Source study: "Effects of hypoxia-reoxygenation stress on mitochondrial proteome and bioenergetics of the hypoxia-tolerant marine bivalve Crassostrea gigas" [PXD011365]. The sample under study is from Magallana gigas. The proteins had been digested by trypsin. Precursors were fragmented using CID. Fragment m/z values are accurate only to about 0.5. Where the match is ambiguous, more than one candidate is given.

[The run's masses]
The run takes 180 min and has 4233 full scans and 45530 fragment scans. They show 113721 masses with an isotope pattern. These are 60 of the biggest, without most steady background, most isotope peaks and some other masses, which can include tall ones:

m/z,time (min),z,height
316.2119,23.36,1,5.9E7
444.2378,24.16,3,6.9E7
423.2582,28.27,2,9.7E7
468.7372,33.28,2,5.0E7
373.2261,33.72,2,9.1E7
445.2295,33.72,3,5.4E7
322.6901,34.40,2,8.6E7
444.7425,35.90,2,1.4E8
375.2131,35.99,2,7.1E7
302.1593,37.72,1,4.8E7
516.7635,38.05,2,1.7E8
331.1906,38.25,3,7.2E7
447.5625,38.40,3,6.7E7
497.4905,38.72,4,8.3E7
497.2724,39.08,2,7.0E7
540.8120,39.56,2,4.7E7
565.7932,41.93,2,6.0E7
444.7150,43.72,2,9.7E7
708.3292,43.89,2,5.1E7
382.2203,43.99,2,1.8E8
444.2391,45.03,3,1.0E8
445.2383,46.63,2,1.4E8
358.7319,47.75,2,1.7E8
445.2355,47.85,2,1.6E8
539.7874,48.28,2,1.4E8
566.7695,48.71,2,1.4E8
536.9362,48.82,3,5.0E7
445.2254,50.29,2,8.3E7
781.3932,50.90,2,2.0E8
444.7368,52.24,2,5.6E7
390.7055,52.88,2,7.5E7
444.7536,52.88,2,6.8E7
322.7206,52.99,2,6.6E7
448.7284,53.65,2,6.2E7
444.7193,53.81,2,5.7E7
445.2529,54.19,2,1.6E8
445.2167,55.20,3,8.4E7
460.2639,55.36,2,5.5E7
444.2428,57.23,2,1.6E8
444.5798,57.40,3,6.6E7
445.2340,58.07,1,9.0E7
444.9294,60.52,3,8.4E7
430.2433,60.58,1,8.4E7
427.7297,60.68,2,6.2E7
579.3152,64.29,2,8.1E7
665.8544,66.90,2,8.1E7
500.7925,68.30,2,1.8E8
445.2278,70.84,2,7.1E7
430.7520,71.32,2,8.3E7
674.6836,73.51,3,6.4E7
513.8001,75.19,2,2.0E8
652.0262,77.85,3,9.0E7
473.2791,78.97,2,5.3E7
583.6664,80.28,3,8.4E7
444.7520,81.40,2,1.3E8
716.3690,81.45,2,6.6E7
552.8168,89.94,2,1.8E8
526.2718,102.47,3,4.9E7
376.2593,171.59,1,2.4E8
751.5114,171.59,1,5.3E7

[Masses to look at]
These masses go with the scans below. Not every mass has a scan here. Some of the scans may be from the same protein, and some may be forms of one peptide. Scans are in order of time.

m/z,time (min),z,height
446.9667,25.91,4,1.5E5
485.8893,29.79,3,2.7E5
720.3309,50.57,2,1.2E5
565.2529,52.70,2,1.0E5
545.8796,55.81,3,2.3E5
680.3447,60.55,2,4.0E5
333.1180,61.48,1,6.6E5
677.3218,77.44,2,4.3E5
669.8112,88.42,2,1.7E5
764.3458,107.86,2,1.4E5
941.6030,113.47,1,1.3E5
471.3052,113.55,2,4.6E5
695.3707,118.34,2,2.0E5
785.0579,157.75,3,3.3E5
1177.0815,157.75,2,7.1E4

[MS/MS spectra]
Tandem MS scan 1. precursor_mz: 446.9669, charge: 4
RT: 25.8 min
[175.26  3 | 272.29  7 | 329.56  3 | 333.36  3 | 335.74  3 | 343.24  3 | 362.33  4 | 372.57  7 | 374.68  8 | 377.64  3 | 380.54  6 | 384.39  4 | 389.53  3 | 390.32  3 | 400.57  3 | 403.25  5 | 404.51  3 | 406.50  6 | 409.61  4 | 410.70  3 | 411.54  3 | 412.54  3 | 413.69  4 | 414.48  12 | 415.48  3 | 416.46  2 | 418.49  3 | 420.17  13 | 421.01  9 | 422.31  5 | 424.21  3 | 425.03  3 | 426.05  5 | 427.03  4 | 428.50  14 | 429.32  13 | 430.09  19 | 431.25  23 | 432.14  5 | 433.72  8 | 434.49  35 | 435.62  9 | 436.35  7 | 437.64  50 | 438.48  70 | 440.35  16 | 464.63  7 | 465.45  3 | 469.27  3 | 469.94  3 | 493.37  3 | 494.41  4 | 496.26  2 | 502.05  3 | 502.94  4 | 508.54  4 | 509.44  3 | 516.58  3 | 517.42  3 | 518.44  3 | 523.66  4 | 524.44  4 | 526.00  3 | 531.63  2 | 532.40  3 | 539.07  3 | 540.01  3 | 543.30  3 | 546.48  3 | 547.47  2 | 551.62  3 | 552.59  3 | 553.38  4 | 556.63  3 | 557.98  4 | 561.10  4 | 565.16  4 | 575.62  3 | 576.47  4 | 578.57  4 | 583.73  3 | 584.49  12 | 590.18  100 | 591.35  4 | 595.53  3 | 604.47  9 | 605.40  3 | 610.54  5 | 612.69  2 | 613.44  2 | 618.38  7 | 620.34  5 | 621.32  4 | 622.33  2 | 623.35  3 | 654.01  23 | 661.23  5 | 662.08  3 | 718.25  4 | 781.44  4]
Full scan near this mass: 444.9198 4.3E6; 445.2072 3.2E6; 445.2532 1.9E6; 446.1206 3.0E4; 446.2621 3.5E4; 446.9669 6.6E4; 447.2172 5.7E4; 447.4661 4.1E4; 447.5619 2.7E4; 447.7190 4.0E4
Proposed sequence: QNHVSGPHFYGNNSVK
Assignment confidence: firm, 99%
From: C2 domain-containing protein (A0A8W8J0S9, Magallana gigas)
Matched peaks: 618.38 -> y6, 781.44 -> y7, 654.01 -> y12 2+, 623.35 -> b6, 584.49 -> b10 2+, 420.17 -> b8-H2O 2+

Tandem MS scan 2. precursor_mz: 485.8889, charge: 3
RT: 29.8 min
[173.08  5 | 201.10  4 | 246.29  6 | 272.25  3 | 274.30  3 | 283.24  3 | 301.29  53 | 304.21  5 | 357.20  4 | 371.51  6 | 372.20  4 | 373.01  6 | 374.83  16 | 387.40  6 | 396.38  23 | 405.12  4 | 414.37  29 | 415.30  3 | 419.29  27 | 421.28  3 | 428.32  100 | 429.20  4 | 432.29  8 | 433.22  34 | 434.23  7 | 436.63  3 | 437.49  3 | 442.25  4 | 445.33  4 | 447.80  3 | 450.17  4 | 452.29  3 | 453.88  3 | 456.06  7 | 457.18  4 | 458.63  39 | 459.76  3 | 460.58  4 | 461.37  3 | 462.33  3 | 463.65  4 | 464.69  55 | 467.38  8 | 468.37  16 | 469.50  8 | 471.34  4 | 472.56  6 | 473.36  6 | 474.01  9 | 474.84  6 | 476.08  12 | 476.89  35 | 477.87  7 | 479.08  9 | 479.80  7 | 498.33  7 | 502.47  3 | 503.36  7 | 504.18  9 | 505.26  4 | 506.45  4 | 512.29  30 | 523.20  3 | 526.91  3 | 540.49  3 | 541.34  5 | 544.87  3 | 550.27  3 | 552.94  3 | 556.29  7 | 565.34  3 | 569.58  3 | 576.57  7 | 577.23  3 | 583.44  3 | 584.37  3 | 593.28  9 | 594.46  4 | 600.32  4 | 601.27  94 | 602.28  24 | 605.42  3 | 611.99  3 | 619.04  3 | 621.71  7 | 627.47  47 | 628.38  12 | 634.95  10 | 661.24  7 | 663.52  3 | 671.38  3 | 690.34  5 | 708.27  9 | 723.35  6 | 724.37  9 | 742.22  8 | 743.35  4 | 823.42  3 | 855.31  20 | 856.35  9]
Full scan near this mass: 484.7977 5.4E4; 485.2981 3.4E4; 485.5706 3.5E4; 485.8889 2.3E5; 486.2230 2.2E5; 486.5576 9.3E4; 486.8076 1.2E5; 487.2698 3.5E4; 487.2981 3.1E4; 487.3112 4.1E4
Proposed sequence: GGEHVIDM[+15.9949]PAEER
Assignment confidence: firm, 99%
From: C2 domain-containing protein (A0A8W8J0S9, Magallana gigas)
Matched peaks: 304.21 -> y2, 433.22 -> y3, 504.18 -> y4, 601.27 -> y5, 301.29 -> y5 2+, 374.83 -> y6 2+, 593.28 -> b6, 708.27 -> b7, 855.31 -> b8, 428.32 -> b8 2+, 476.89 -> b9 2+, 512.29 -> b10 2+, 419.29 -> b8-H2O 2+, 434.23 -> y3 isotope, 505.26 -> y4 isotope, 594.46 -> b6 isotope, 602.28 -> y5 isotope, 856.35 -> b8 isotope

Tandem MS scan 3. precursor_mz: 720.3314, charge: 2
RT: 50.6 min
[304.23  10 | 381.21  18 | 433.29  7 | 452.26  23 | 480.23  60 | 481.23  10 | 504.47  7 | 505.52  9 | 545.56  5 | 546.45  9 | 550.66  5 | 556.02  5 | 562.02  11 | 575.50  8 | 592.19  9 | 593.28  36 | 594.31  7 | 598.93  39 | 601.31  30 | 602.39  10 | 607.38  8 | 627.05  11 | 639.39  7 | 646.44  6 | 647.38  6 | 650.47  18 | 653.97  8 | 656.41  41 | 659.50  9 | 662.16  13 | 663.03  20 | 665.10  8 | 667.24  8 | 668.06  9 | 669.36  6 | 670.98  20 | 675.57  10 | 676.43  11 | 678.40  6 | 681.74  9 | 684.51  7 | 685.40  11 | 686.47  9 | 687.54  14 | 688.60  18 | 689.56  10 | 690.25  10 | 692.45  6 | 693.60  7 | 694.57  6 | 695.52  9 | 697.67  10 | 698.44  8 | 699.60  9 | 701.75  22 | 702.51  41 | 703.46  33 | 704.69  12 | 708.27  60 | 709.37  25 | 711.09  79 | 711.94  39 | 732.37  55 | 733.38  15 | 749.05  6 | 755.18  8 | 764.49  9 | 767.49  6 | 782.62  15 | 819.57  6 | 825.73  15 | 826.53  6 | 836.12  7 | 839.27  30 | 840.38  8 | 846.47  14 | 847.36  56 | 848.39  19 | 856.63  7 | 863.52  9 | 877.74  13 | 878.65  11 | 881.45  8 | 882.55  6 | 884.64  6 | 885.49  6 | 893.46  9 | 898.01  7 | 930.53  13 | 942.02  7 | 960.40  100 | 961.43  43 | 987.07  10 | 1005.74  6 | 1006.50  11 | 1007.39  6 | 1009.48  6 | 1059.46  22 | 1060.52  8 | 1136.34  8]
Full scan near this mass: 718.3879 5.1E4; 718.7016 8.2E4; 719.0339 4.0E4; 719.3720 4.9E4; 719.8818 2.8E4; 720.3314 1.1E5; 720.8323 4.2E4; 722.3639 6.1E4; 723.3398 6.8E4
Against scan 2, the neutral mass is about 16.00 Da lighter. Recurring here: scan 2's b6, b7, y2, y3 and y5. Shifted by that mass: scan 2's b8 to 839.27.
Proposed sequence: GGEHVIDMPAEER
Assignment confidence: firm, 99%
From: C2 domain-containing protein (A0A8W8J0S9, Magallana gigas)
Matched peaks: 304.23 -> y2, 433.29 -> y3, 601.31 -> y5, 732.37 -> y6, 847.36 -> y7, 960.40 -> y8, 1059.46 -> y9, 598.93 -> y10 2+, 381.21 -> b4, 480.23 -> b5, 593.28 -> b6, 708.27 -> b7, 839.27 -> b8, 690.25 -> b7-H2O, 452.26 -> a5, 711.09 -> precursor-H2O 2+, 481.23 -> b5 isotope, 594.31 -> b6 isotope, 602.39 -> y5 isotope, 709.37 -> b7 isotope, 733.38 -> y6 isotope, 840.38 -> b8 isotope, 848.39 -> y7 isotope, 961.43 -> y8 isotope, 1060.52 -> y9 isotope

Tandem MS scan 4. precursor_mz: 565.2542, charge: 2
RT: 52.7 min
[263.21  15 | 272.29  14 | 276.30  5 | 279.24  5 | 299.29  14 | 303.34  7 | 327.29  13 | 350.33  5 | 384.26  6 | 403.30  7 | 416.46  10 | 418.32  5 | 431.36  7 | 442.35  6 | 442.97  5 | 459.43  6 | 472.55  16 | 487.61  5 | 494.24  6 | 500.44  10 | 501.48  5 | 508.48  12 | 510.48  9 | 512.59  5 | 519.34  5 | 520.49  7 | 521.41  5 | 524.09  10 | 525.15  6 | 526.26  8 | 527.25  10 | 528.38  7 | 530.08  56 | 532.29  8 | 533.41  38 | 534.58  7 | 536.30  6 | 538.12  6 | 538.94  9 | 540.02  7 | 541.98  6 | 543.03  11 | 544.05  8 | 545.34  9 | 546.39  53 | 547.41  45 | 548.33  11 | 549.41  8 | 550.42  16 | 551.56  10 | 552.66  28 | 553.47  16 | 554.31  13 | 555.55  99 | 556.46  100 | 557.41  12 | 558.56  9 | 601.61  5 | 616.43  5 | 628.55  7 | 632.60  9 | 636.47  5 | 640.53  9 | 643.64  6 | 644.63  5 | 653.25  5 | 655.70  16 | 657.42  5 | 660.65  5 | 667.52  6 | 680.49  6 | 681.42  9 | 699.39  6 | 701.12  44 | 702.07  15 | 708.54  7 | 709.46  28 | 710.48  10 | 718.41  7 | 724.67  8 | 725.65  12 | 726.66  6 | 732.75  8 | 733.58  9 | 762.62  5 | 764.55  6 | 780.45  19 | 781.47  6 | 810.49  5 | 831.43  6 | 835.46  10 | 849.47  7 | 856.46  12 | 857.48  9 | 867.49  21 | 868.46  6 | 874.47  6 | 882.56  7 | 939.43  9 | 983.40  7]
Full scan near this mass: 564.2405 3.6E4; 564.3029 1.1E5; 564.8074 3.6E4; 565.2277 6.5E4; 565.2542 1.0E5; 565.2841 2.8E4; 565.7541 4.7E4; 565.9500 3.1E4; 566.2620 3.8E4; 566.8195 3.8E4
Proposed sequence: M[+15.9949]DSAFMQGVK
Assignment confidence: firm, 98%
From: C2 domain-containing protein (A0A8W8J0S9, Magallana gigas)
Matched peaks: 303.34 -> y3, 431.36 -> y4, 709.46 -> y6, 780.45 -> y7, 867.49 -> y8, 263.21 -> b2, 699.39 -> b6, 983.40 -> b9, 545.34 -> y5-NH3, 849.47 -> y8-H2O, 403.30 -> b4-H2O, 681.42 -> b6-H2O, 556.46 -> precursor-H2O 2+, 710.48 -> y6 isotope, 781.47 -> y7 isotope, 868.46 -> y8 isotope

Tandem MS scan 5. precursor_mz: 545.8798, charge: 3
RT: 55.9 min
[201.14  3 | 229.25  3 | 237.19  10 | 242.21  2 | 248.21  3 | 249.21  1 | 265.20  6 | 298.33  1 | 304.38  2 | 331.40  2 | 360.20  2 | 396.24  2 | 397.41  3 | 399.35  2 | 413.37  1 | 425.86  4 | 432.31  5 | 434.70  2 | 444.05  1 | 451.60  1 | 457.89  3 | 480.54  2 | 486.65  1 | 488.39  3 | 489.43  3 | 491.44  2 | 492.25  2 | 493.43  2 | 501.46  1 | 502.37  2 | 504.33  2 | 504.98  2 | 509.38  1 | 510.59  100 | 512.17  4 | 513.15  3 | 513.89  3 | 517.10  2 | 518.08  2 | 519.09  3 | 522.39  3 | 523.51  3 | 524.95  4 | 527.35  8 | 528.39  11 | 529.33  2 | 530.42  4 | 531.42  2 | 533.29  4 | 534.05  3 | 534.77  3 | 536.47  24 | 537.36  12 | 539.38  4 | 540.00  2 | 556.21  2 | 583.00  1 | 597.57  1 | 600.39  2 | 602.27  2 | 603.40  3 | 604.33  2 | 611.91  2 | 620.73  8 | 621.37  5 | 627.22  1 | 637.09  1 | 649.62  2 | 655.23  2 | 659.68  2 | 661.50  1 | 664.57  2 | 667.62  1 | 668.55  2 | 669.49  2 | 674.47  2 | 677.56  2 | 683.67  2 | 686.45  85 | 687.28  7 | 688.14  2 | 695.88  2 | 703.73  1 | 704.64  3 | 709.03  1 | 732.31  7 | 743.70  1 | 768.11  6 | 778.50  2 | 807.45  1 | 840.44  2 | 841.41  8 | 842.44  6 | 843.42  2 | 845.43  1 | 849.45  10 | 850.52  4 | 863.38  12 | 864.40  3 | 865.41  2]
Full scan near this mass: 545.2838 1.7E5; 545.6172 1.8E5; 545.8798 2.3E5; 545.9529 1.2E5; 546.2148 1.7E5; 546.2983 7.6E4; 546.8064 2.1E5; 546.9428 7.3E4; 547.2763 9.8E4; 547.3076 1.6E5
Proposed sequence: TYMEEC[+57.0215]YEMHSR
Assignment confidence: firm, 99%
From: C2 domain-containing protein (A0A8W8J0S9, Magallana gigas)
Matched peaks: 530.42 -> y4, 686.45 -> y10 2+, 265.20 -> b2, 237.19 -> a2

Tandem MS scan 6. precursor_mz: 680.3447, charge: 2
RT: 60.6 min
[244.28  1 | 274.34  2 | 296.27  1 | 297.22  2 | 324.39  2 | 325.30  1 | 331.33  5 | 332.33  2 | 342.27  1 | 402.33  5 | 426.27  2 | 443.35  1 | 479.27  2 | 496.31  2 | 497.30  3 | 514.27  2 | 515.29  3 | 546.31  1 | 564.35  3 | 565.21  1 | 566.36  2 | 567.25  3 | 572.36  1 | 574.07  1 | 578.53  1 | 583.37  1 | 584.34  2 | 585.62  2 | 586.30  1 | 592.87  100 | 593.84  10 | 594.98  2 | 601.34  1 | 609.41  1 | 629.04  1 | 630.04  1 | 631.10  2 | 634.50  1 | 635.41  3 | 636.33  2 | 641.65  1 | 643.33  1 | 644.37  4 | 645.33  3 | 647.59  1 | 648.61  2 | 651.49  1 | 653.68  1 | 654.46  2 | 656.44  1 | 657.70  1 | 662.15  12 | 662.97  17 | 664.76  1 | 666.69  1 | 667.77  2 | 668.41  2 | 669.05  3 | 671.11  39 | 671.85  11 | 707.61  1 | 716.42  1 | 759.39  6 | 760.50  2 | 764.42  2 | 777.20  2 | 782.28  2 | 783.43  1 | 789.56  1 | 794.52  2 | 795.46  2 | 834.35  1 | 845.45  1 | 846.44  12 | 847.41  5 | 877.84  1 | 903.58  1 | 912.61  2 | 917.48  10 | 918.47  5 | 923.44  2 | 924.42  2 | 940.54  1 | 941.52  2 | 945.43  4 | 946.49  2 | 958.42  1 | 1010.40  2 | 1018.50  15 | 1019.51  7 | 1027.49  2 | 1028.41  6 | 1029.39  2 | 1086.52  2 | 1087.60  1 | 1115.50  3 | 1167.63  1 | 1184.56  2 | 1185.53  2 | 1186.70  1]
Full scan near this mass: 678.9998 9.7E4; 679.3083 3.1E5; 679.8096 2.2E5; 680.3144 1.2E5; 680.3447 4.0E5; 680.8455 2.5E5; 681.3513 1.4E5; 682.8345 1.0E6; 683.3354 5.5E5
Proposed sequence: GNGLTASDELQVR
Assignment confidence: firm, 99%
From: C2 domain-containing protein (A0A8W8J0S9, Magallana gigas)
Matched peaks: 402.33 -> y3, 515.29 -> y4, 644.37 -> y5, 759.39 -> y6, 846.44 -> y7, 917.48 -> y8, 1018.50 -> y9, 566.36 -> y10 2+, 1185.53 -> b12, 426.27 -> b5-NH3, 496.31 -> b6-H2O, 941.52 -> b10-NH3, 671.11 -> precursor-H2O 2+, 760.50 -> y6 isotope, 847.41 -> y7 isotope, 918.47 -> y8 isotope, 1019.51 -> y9 isotope, 1186.70 -> b12 isotope

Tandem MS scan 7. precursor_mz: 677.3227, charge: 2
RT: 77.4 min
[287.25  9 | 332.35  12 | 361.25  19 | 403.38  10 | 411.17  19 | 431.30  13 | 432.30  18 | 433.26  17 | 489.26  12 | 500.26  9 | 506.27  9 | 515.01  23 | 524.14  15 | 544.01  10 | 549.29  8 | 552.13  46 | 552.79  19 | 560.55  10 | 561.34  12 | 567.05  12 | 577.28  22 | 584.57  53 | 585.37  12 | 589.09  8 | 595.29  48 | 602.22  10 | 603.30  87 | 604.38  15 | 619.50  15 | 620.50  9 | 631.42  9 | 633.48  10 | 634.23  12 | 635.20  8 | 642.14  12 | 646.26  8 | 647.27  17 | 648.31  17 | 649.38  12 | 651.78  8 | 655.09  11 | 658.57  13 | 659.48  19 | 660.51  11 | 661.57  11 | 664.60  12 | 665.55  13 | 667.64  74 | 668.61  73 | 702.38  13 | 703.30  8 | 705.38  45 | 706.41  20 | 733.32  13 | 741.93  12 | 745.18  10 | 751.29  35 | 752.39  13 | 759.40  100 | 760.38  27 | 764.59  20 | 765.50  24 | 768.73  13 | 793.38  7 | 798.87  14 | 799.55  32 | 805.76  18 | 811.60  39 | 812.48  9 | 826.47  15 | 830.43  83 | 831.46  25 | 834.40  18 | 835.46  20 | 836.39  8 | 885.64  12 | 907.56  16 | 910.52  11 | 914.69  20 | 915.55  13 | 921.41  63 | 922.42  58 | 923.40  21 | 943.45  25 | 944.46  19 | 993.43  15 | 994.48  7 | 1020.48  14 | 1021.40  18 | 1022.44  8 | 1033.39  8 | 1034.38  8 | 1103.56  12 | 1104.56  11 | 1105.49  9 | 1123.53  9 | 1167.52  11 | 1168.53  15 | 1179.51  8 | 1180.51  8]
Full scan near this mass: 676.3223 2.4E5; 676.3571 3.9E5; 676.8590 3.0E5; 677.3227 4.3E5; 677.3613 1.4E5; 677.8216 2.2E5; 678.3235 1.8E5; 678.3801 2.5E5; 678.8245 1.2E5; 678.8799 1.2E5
Proposed sequence: SYC[+57.0215]IAGVNQWR
Assignment confidence: firm, 99%
From: C2 domain-containing protein (A0A8W8J0S9, Magallana gigas)
Matched peaks: 361.25 -> y2, 489.26 -> y3, 603.30 -> y4, 702.38 -> y5, 759.40 -> y6, 830.43 -> y7, 943.45 -> y8, 1103.56 -> y9, 552.13 -> y9 2+, 411.17 -> b3, 524.14 -> b4, 595.29 -> b5, 751.29 -> b7, 993.43 -> b9, 1179.51 -> b10, 506.27 -> b4-H2O, 577.28 -> b5-H2O, 634.23 -> b6-H2O, 733.32 -> b7-H2O, 604.38 -> y4 isotope, 752.39 -> b7 isotope, 760.38 -> y6 isotope, 831.46 -> y7 isotope, 944.46 -> y8 isotope, 994.48 -> b9 isotope, 1104.56 -> y9 isotope

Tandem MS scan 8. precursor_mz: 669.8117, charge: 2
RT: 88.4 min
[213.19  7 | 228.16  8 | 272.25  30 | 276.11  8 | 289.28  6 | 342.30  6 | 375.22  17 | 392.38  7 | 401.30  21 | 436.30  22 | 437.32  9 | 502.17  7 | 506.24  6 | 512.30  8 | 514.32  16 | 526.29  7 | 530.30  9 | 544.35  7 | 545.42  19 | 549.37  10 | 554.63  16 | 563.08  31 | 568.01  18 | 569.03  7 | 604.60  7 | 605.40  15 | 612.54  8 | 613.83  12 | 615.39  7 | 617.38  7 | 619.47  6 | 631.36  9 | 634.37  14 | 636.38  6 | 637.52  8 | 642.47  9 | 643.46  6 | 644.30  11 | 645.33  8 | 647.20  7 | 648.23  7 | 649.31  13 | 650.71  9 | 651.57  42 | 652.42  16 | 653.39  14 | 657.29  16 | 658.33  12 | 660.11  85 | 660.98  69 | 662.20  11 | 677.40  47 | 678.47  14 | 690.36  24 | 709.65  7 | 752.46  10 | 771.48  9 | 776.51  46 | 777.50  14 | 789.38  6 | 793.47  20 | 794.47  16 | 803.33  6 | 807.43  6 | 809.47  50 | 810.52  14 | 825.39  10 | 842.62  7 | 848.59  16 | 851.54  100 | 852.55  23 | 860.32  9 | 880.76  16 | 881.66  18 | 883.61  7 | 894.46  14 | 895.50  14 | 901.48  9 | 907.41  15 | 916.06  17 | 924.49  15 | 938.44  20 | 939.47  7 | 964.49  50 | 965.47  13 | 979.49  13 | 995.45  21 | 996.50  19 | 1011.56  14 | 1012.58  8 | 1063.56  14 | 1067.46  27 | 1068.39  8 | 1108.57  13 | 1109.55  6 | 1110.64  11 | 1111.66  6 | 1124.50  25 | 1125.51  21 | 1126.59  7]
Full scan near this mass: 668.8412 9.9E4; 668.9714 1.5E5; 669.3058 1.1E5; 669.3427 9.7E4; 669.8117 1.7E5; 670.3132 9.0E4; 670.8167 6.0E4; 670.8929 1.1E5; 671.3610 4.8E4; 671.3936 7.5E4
Proposed sequence: C[+57.0215]DVGMVYLEPR
Assignment confidence: firm, 99%
From: C2 domain-containing protein (A0A8W8J0S9, Magallana gigas)
Matched peaks: 272.25 -> y2, 401.30 -> y3, 514.32 -> y4, 677.40 -> y5, 776.51 -> y6, 907.41 -> y7, 964.49 -> y8, 1063.56 -> y9, 276.11 -> b2, 375.22 -> b3, 563.08 -> b5, 825.39 -> b7, 938.44 -> b8, 1067.46 -> b9, 644.30 -> b6-H2O, 807.43 -> b7-H2O, 678.47 -> y5 isotope, 777.50 -> y6 isotope, 939.47 -> b8 isotope, 965.47 -> y8 isotope, 1068.39 -> b9 isotope

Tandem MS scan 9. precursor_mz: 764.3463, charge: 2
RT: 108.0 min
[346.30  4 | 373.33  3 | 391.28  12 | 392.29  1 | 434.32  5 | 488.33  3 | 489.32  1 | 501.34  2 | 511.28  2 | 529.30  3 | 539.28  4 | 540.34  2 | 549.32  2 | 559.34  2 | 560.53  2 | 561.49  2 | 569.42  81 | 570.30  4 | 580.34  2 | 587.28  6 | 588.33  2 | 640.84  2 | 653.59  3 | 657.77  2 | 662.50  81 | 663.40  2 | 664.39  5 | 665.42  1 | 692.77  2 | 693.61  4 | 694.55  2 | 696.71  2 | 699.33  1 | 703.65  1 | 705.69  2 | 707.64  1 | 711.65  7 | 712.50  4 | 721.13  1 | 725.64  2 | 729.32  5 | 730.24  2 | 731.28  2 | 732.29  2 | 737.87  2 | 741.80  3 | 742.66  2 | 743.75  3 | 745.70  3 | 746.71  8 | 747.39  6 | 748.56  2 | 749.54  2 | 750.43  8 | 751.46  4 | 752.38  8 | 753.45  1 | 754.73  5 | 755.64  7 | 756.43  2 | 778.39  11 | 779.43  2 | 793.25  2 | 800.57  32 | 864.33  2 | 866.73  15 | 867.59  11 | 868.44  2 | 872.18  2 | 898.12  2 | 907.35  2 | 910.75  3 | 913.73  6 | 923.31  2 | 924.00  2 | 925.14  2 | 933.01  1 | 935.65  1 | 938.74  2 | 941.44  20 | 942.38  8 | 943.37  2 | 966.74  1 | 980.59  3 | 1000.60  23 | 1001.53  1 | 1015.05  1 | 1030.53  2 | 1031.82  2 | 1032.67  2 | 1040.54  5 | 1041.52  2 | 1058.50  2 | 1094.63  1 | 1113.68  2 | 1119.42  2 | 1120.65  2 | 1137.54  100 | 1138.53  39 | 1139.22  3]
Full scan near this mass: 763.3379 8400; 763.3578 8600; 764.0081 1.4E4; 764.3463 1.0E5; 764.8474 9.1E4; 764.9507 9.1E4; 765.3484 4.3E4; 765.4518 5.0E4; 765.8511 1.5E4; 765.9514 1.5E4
Proposed sequence: GFWPVYNDDTGTR
Assignment confidence: firm, 99%
From: C2 domain-containing protein (A0A8W8J0S9, Magallana gigas)
Matched peaks: 434.32 -> y4, 549.32 -> y5, 664.39 -> y6, 778.39 -> y7, 941.44 -> y8, 1040.54 -> y9, 1137.54 -> y10, 662.50 -> y11 2+, 391.28 -> b3, 488.33 -> b4, 587.28 -> b5, 750.43 -> b6, 1120.65 -> y10-NH3, 569.42 -> y10 2+ or b5-H2O, 392.29 -> b3 isotope, 588.33 -> b5 isotope, 665.42 -> y6 isotope, 751.46 -> b6 isotope, 779.43 -> y7 isotope, 942.38 -> y8 isotope, 1041.52 -> y9 isotope, 1138.53 -> y10 isotope

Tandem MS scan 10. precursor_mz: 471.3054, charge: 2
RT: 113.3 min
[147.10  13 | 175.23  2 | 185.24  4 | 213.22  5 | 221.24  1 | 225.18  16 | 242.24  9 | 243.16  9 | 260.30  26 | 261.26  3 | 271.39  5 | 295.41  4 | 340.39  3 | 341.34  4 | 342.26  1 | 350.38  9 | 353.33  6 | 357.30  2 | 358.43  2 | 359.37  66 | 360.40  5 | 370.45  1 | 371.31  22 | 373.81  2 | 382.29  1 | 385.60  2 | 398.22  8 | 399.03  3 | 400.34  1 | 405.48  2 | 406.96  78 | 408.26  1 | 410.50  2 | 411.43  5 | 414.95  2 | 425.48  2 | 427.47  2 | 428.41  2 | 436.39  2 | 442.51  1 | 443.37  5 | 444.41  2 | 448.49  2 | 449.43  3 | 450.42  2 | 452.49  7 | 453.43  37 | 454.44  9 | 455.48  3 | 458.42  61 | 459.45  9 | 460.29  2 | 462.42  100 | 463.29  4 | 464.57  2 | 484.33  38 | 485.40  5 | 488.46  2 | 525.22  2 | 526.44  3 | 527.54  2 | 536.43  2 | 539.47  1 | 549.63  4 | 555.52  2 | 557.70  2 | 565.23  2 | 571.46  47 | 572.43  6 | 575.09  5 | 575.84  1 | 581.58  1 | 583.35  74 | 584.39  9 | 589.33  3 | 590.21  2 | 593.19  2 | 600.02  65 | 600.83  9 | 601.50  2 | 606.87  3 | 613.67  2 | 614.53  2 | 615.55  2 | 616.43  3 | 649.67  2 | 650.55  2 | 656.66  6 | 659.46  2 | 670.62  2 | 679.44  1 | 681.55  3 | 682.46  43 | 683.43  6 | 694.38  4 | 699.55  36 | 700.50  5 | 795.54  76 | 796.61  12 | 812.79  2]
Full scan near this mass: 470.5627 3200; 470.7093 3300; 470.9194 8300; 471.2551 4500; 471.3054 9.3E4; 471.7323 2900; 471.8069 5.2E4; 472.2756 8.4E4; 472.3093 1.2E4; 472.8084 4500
Proposed sequence: [+42.0106]-SLQLVVIK
Assignment confidence: firm, 99%
From: C2 domain-containing protein (A0A8W8J0S9, Magallana gigas)
Matched peaks: 147.10 -> y1, 260.30 -> y2, 359.37 -> y3, 458.42 -> y4, 571.46 -> y5, 699.55 -> y6, 350.38 -> y6 2+, 406.96 -> y7 2+, 243.16 -> b2, 371.31 -> b3, 484.33 -> b4, 583.35 -> b5, 682.46 -> b6, 795.54 -> b7, 242.24 -> y2-H2O, 341.34 -> y3-H2O, 681.55 -> y6-H2O, 225.18 -> b2-H2O, 462.42 -> precursor-H2O 2+, 360.40 -> y3 isotope, 459.45 -> y4 isotope, 485.40 -> b4 isotope, 572.43 -> y5 isotope, 584.39 -> b5 isotope, 683.43 -> b6 isotope, 700.50 -> y6 isotope, 796.61 -> b7 isotope

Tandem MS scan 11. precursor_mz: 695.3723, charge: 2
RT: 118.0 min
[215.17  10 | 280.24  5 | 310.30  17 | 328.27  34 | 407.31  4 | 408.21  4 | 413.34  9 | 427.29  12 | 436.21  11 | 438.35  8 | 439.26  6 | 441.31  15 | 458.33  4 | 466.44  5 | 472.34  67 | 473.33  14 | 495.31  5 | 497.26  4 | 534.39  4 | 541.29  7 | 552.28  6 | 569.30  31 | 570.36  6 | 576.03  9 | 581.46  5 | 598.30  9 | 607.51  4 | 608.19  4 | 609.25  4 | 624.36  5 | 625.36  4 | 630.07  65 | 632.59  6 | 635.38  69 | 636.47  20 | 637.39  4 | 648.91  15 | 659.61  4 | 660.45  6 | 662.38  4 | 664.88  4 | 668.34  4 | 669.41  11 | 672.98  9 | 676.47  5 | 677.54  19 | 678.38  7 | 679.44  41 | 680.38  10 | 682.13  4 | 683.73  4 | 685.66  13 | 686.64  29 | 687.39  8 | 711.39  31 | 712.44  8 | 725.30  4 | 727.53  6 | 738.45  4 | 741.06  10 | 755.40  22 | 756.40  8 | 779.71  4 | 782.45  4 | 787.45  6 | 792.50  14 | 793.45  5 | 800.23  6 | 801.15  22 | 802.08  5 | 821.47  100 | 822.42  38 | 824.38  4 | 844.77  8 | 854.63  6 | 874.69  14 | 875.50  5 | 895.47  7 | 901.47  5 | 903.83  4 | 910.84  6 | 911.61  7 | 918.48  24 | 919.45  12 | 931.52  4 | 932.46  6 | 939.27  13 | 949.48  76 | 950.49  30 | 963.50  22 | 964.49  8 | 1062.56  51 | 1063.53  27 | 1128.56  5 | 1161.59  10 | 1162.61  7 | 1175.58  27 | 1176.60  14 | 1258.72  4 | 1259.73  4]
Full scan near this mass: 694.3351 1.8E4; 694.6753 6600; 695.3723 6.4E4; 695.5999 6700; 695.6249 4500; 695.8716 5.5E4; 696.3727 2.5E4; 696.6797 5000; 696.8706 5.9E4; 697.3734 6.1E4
Proposed sequence: MPVLQWYPISR
Assignment confidence: firm, 99%
From: C2 domain-containing protein (A0A8W8J0S9, Magallana gigas)
Matched peaks: 472.34 -> y4, 635.38 -> y5, 821.47 -> y6, 949.48 -> y7, 1062.56 -> y8, 1161.59 -> y9, 1258.72 -> y10, 630.07 -> y10 2+, 328.27 -> b3, 441.31 -> b4, 569.30 -> b5, 755.40 -> b6, 918.48 -> b7, 1128.56 -> b9, 931.52 -> y7-H2O, 932.46 -> y7-NH3, 310.30 -> b3-H2O, 552.28 -> b5-NH3, 738.45 -> b6-NH3, 901.47 -> b7-NH3, 413.34 -> a4, 541.29 -> a5, 686.64 -> precursor-H2O 2+, 473.33 -> y4 isotope, 570.36 -> b5 isotope, 636.47 -> y5 isotope, 756.40 -> b6 isotope, 822.42 -> y6 isotope, 919.45 -> b7 isotope, 950.49 -> y7 isotope, 1063.53 -> y8 isotope, 1162.61 -> y9 isotope, 1259.73 -> y10 isotope

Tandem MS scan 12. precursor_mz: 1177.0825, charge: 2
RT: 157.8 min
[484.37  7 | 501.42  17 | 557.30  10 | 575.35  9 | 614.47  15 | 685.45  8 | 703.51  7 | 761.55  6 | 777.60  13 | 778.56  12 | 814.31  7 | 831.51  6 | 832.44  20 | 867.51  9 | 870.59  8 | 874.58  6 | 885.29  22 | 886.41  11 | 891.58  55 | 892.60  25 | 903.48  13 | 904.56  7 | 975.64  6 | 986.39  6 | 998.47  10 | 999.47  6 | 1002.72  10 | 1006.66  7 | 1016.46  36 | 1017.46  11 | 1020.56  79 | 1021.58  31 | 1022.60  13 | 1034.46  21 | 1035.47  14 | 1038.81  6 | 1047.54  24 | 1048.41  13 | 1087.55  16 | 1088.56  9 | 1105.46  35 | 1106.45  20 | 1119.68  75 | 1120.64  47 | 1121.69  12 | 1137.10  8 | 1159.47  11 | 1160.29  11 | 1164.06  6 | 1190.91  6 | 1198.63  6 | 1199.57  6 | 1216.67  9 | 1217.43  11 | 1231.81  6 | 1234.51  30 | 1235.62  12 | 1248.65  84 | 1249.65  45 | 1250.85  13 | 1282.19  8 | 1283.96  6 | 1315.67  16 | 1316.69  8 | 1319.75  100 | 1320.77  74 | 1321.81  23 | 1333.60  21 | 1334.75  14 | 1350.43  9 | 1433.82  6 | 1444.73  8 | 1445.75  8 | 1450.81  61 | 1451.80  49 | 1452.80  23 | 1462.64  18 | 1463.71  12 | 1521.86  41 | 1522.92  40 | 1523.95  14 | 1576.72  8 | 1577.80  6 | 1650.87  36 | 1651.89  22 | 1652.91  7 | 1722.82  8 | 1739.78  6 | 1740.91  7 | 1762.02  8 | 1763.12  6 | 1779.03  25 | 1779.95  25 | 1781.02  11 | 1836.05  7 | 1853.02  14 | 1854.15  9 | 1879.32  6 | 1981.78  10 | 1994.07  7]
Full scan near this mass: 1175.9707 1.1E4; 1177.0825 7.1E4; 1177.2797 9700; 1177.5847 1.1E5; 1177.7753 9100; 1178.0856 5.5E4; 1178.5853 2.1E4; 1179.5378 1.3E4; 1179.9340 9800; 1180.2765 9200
Proposed sequence: TSATDVQEAMAEVENYLQILK
Assignment confidence: firm, 99%
From: C2 domain-containing protein (A0A8W8J0S9, Magallana gigas)
Matched peaks: 501.42 -> y4, 614.47 -> y5, 777.60 -> y6, 891.58 -> y7, 1020.56 -> y8, 1119.68 -> y9, 1248.65 -> y10, 1319.75 -> y11, 1450.81 -> y12, 1521.86 -> y13, 761.55 -> y13 2+, 1650.87 -> y14, 1779.03 -> y15, 1047.54 -> y18 2+, 575.35 -> b6, 703.51 -> b7, 832.44 -> b8, 903.48 -> b9, 1034.46 -> b10, 1105.46 -> b11, 1234.51 -> b12, 1333.60 -> b13, 1462.64 -> b14, 1576.72 -> b15, 1739.78 -> b16, 484.37 -> y4-NH3, 874.58 -> y7-NH3, 1231.81 -> y10-NH3, 1433.82 -> y12-NH3, 557.30 -> b6-H2O, 685.45 -> b7-H2O, 814.31 -> b8-H2O, 1016.46 -> b10-H2O, 1087.55 -> b11-H2O, 1217.43 -> b12-NH3, 1315.67 -> b13-H2O, 1444.73 -> b14-H2O, 1722.82 -> b16-NH3, 892.60 -> y7 isotope, 904.56 -> b9 isotope, 1021.58 -> y8 isotope, 1035.47 -> b10 isotope, 1088.56 -> b11-H2O isotope, 1106.45 -> b11 isotope, 1120.64 -> y9 isotope, 1235.62 -> b12 isotope, 1249.65 -> y10 isotope, 1316.69 -> b13-H2O isotope, 1320.77 -> y11 isotope, 1334.75 -> b13 isotope, 1451.80 -> y12 isotope, 1463.71 -> b14 isotope, 1522.92 -> y13 isotope, 1577.80 -> b15 isotope, 1651.89 -> y14 isotope, 1740.91 -> b16 isotope, 1779.95 -> y15 isotope

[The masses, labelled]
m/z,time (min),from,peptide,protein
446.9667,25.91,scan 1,QNHVSGPHFYGNNSVK,C2 domain-containing protein (A0A8W8J0S9)
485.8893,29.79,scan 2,GGEHVIDM[+15.9949]PAEER,C2 domain-containing protein (A0A8W8J0S9)
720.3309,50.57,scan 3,GGEHVIDMPAEER,C2 domain-containing protein (A0A8W8J0S9)
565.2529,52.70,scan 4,M[+15.9949]DSAFMQGVK,C2 domain-containing protein (A0A8W8J0S9)
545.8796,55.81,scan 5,TYMEEC[+57.0215]YEMHSR,C2 domain-containing protein (A0A8W8J0S9)
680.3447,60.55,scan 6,GNGLTASDELQVR,C2 domain-containing protein (A0A8W8J0S9)
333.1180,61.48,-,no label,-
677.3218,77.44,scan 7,SYC[+57.0215]IAGVNQWR,C2 domain-containing protein (A0A8W8J0S9)
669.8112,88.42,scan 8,C[+57.0215]DVGMVYLEPR,C2 domain-containing protein (A0A8W8J0S9)
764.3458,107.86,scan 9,GFWPVYNDDTGTR,C2 domain-containing protein (A0A8W8J0S9)
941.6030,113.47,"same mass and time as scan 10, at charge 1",[+42.0106]-SLQLVVIK,C2 domain-containing protein (A0A8W8J0S9)
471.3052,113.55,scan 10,[+42.0106]-SLQLVVIK,C2 domain-containing protein (A0A8W8J0S9)
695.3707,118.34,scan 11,MPVLQWYPISR,C2 domain-containing protein (A0A8W8J0S9)
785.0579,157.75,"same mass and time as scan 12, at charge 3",TSATDVQEAMAEVENYLQILK,C2 domain-containing protein (A0A8W8J0S9)
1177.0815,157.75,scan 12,TSATDVQEAMAEVENYLQILK,C2 domain-containing protein (A0A8W8J0S9)

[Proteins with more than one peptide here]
- Scans 1, 2, 3, 4, 5, 6, 7, 8, 9, 10, 11 and 12: 11 peptides of C2 domain-containing protein (A0A8W8J0S9, Magallana gigas). These scans cover residues 2-9, 58-70, 297-307, 388-397, 812-832, 1003-1014, 1297-1307, 1486-1498, 1738-1748, 1763-1778 and 2024-2036 of its 2135 residues.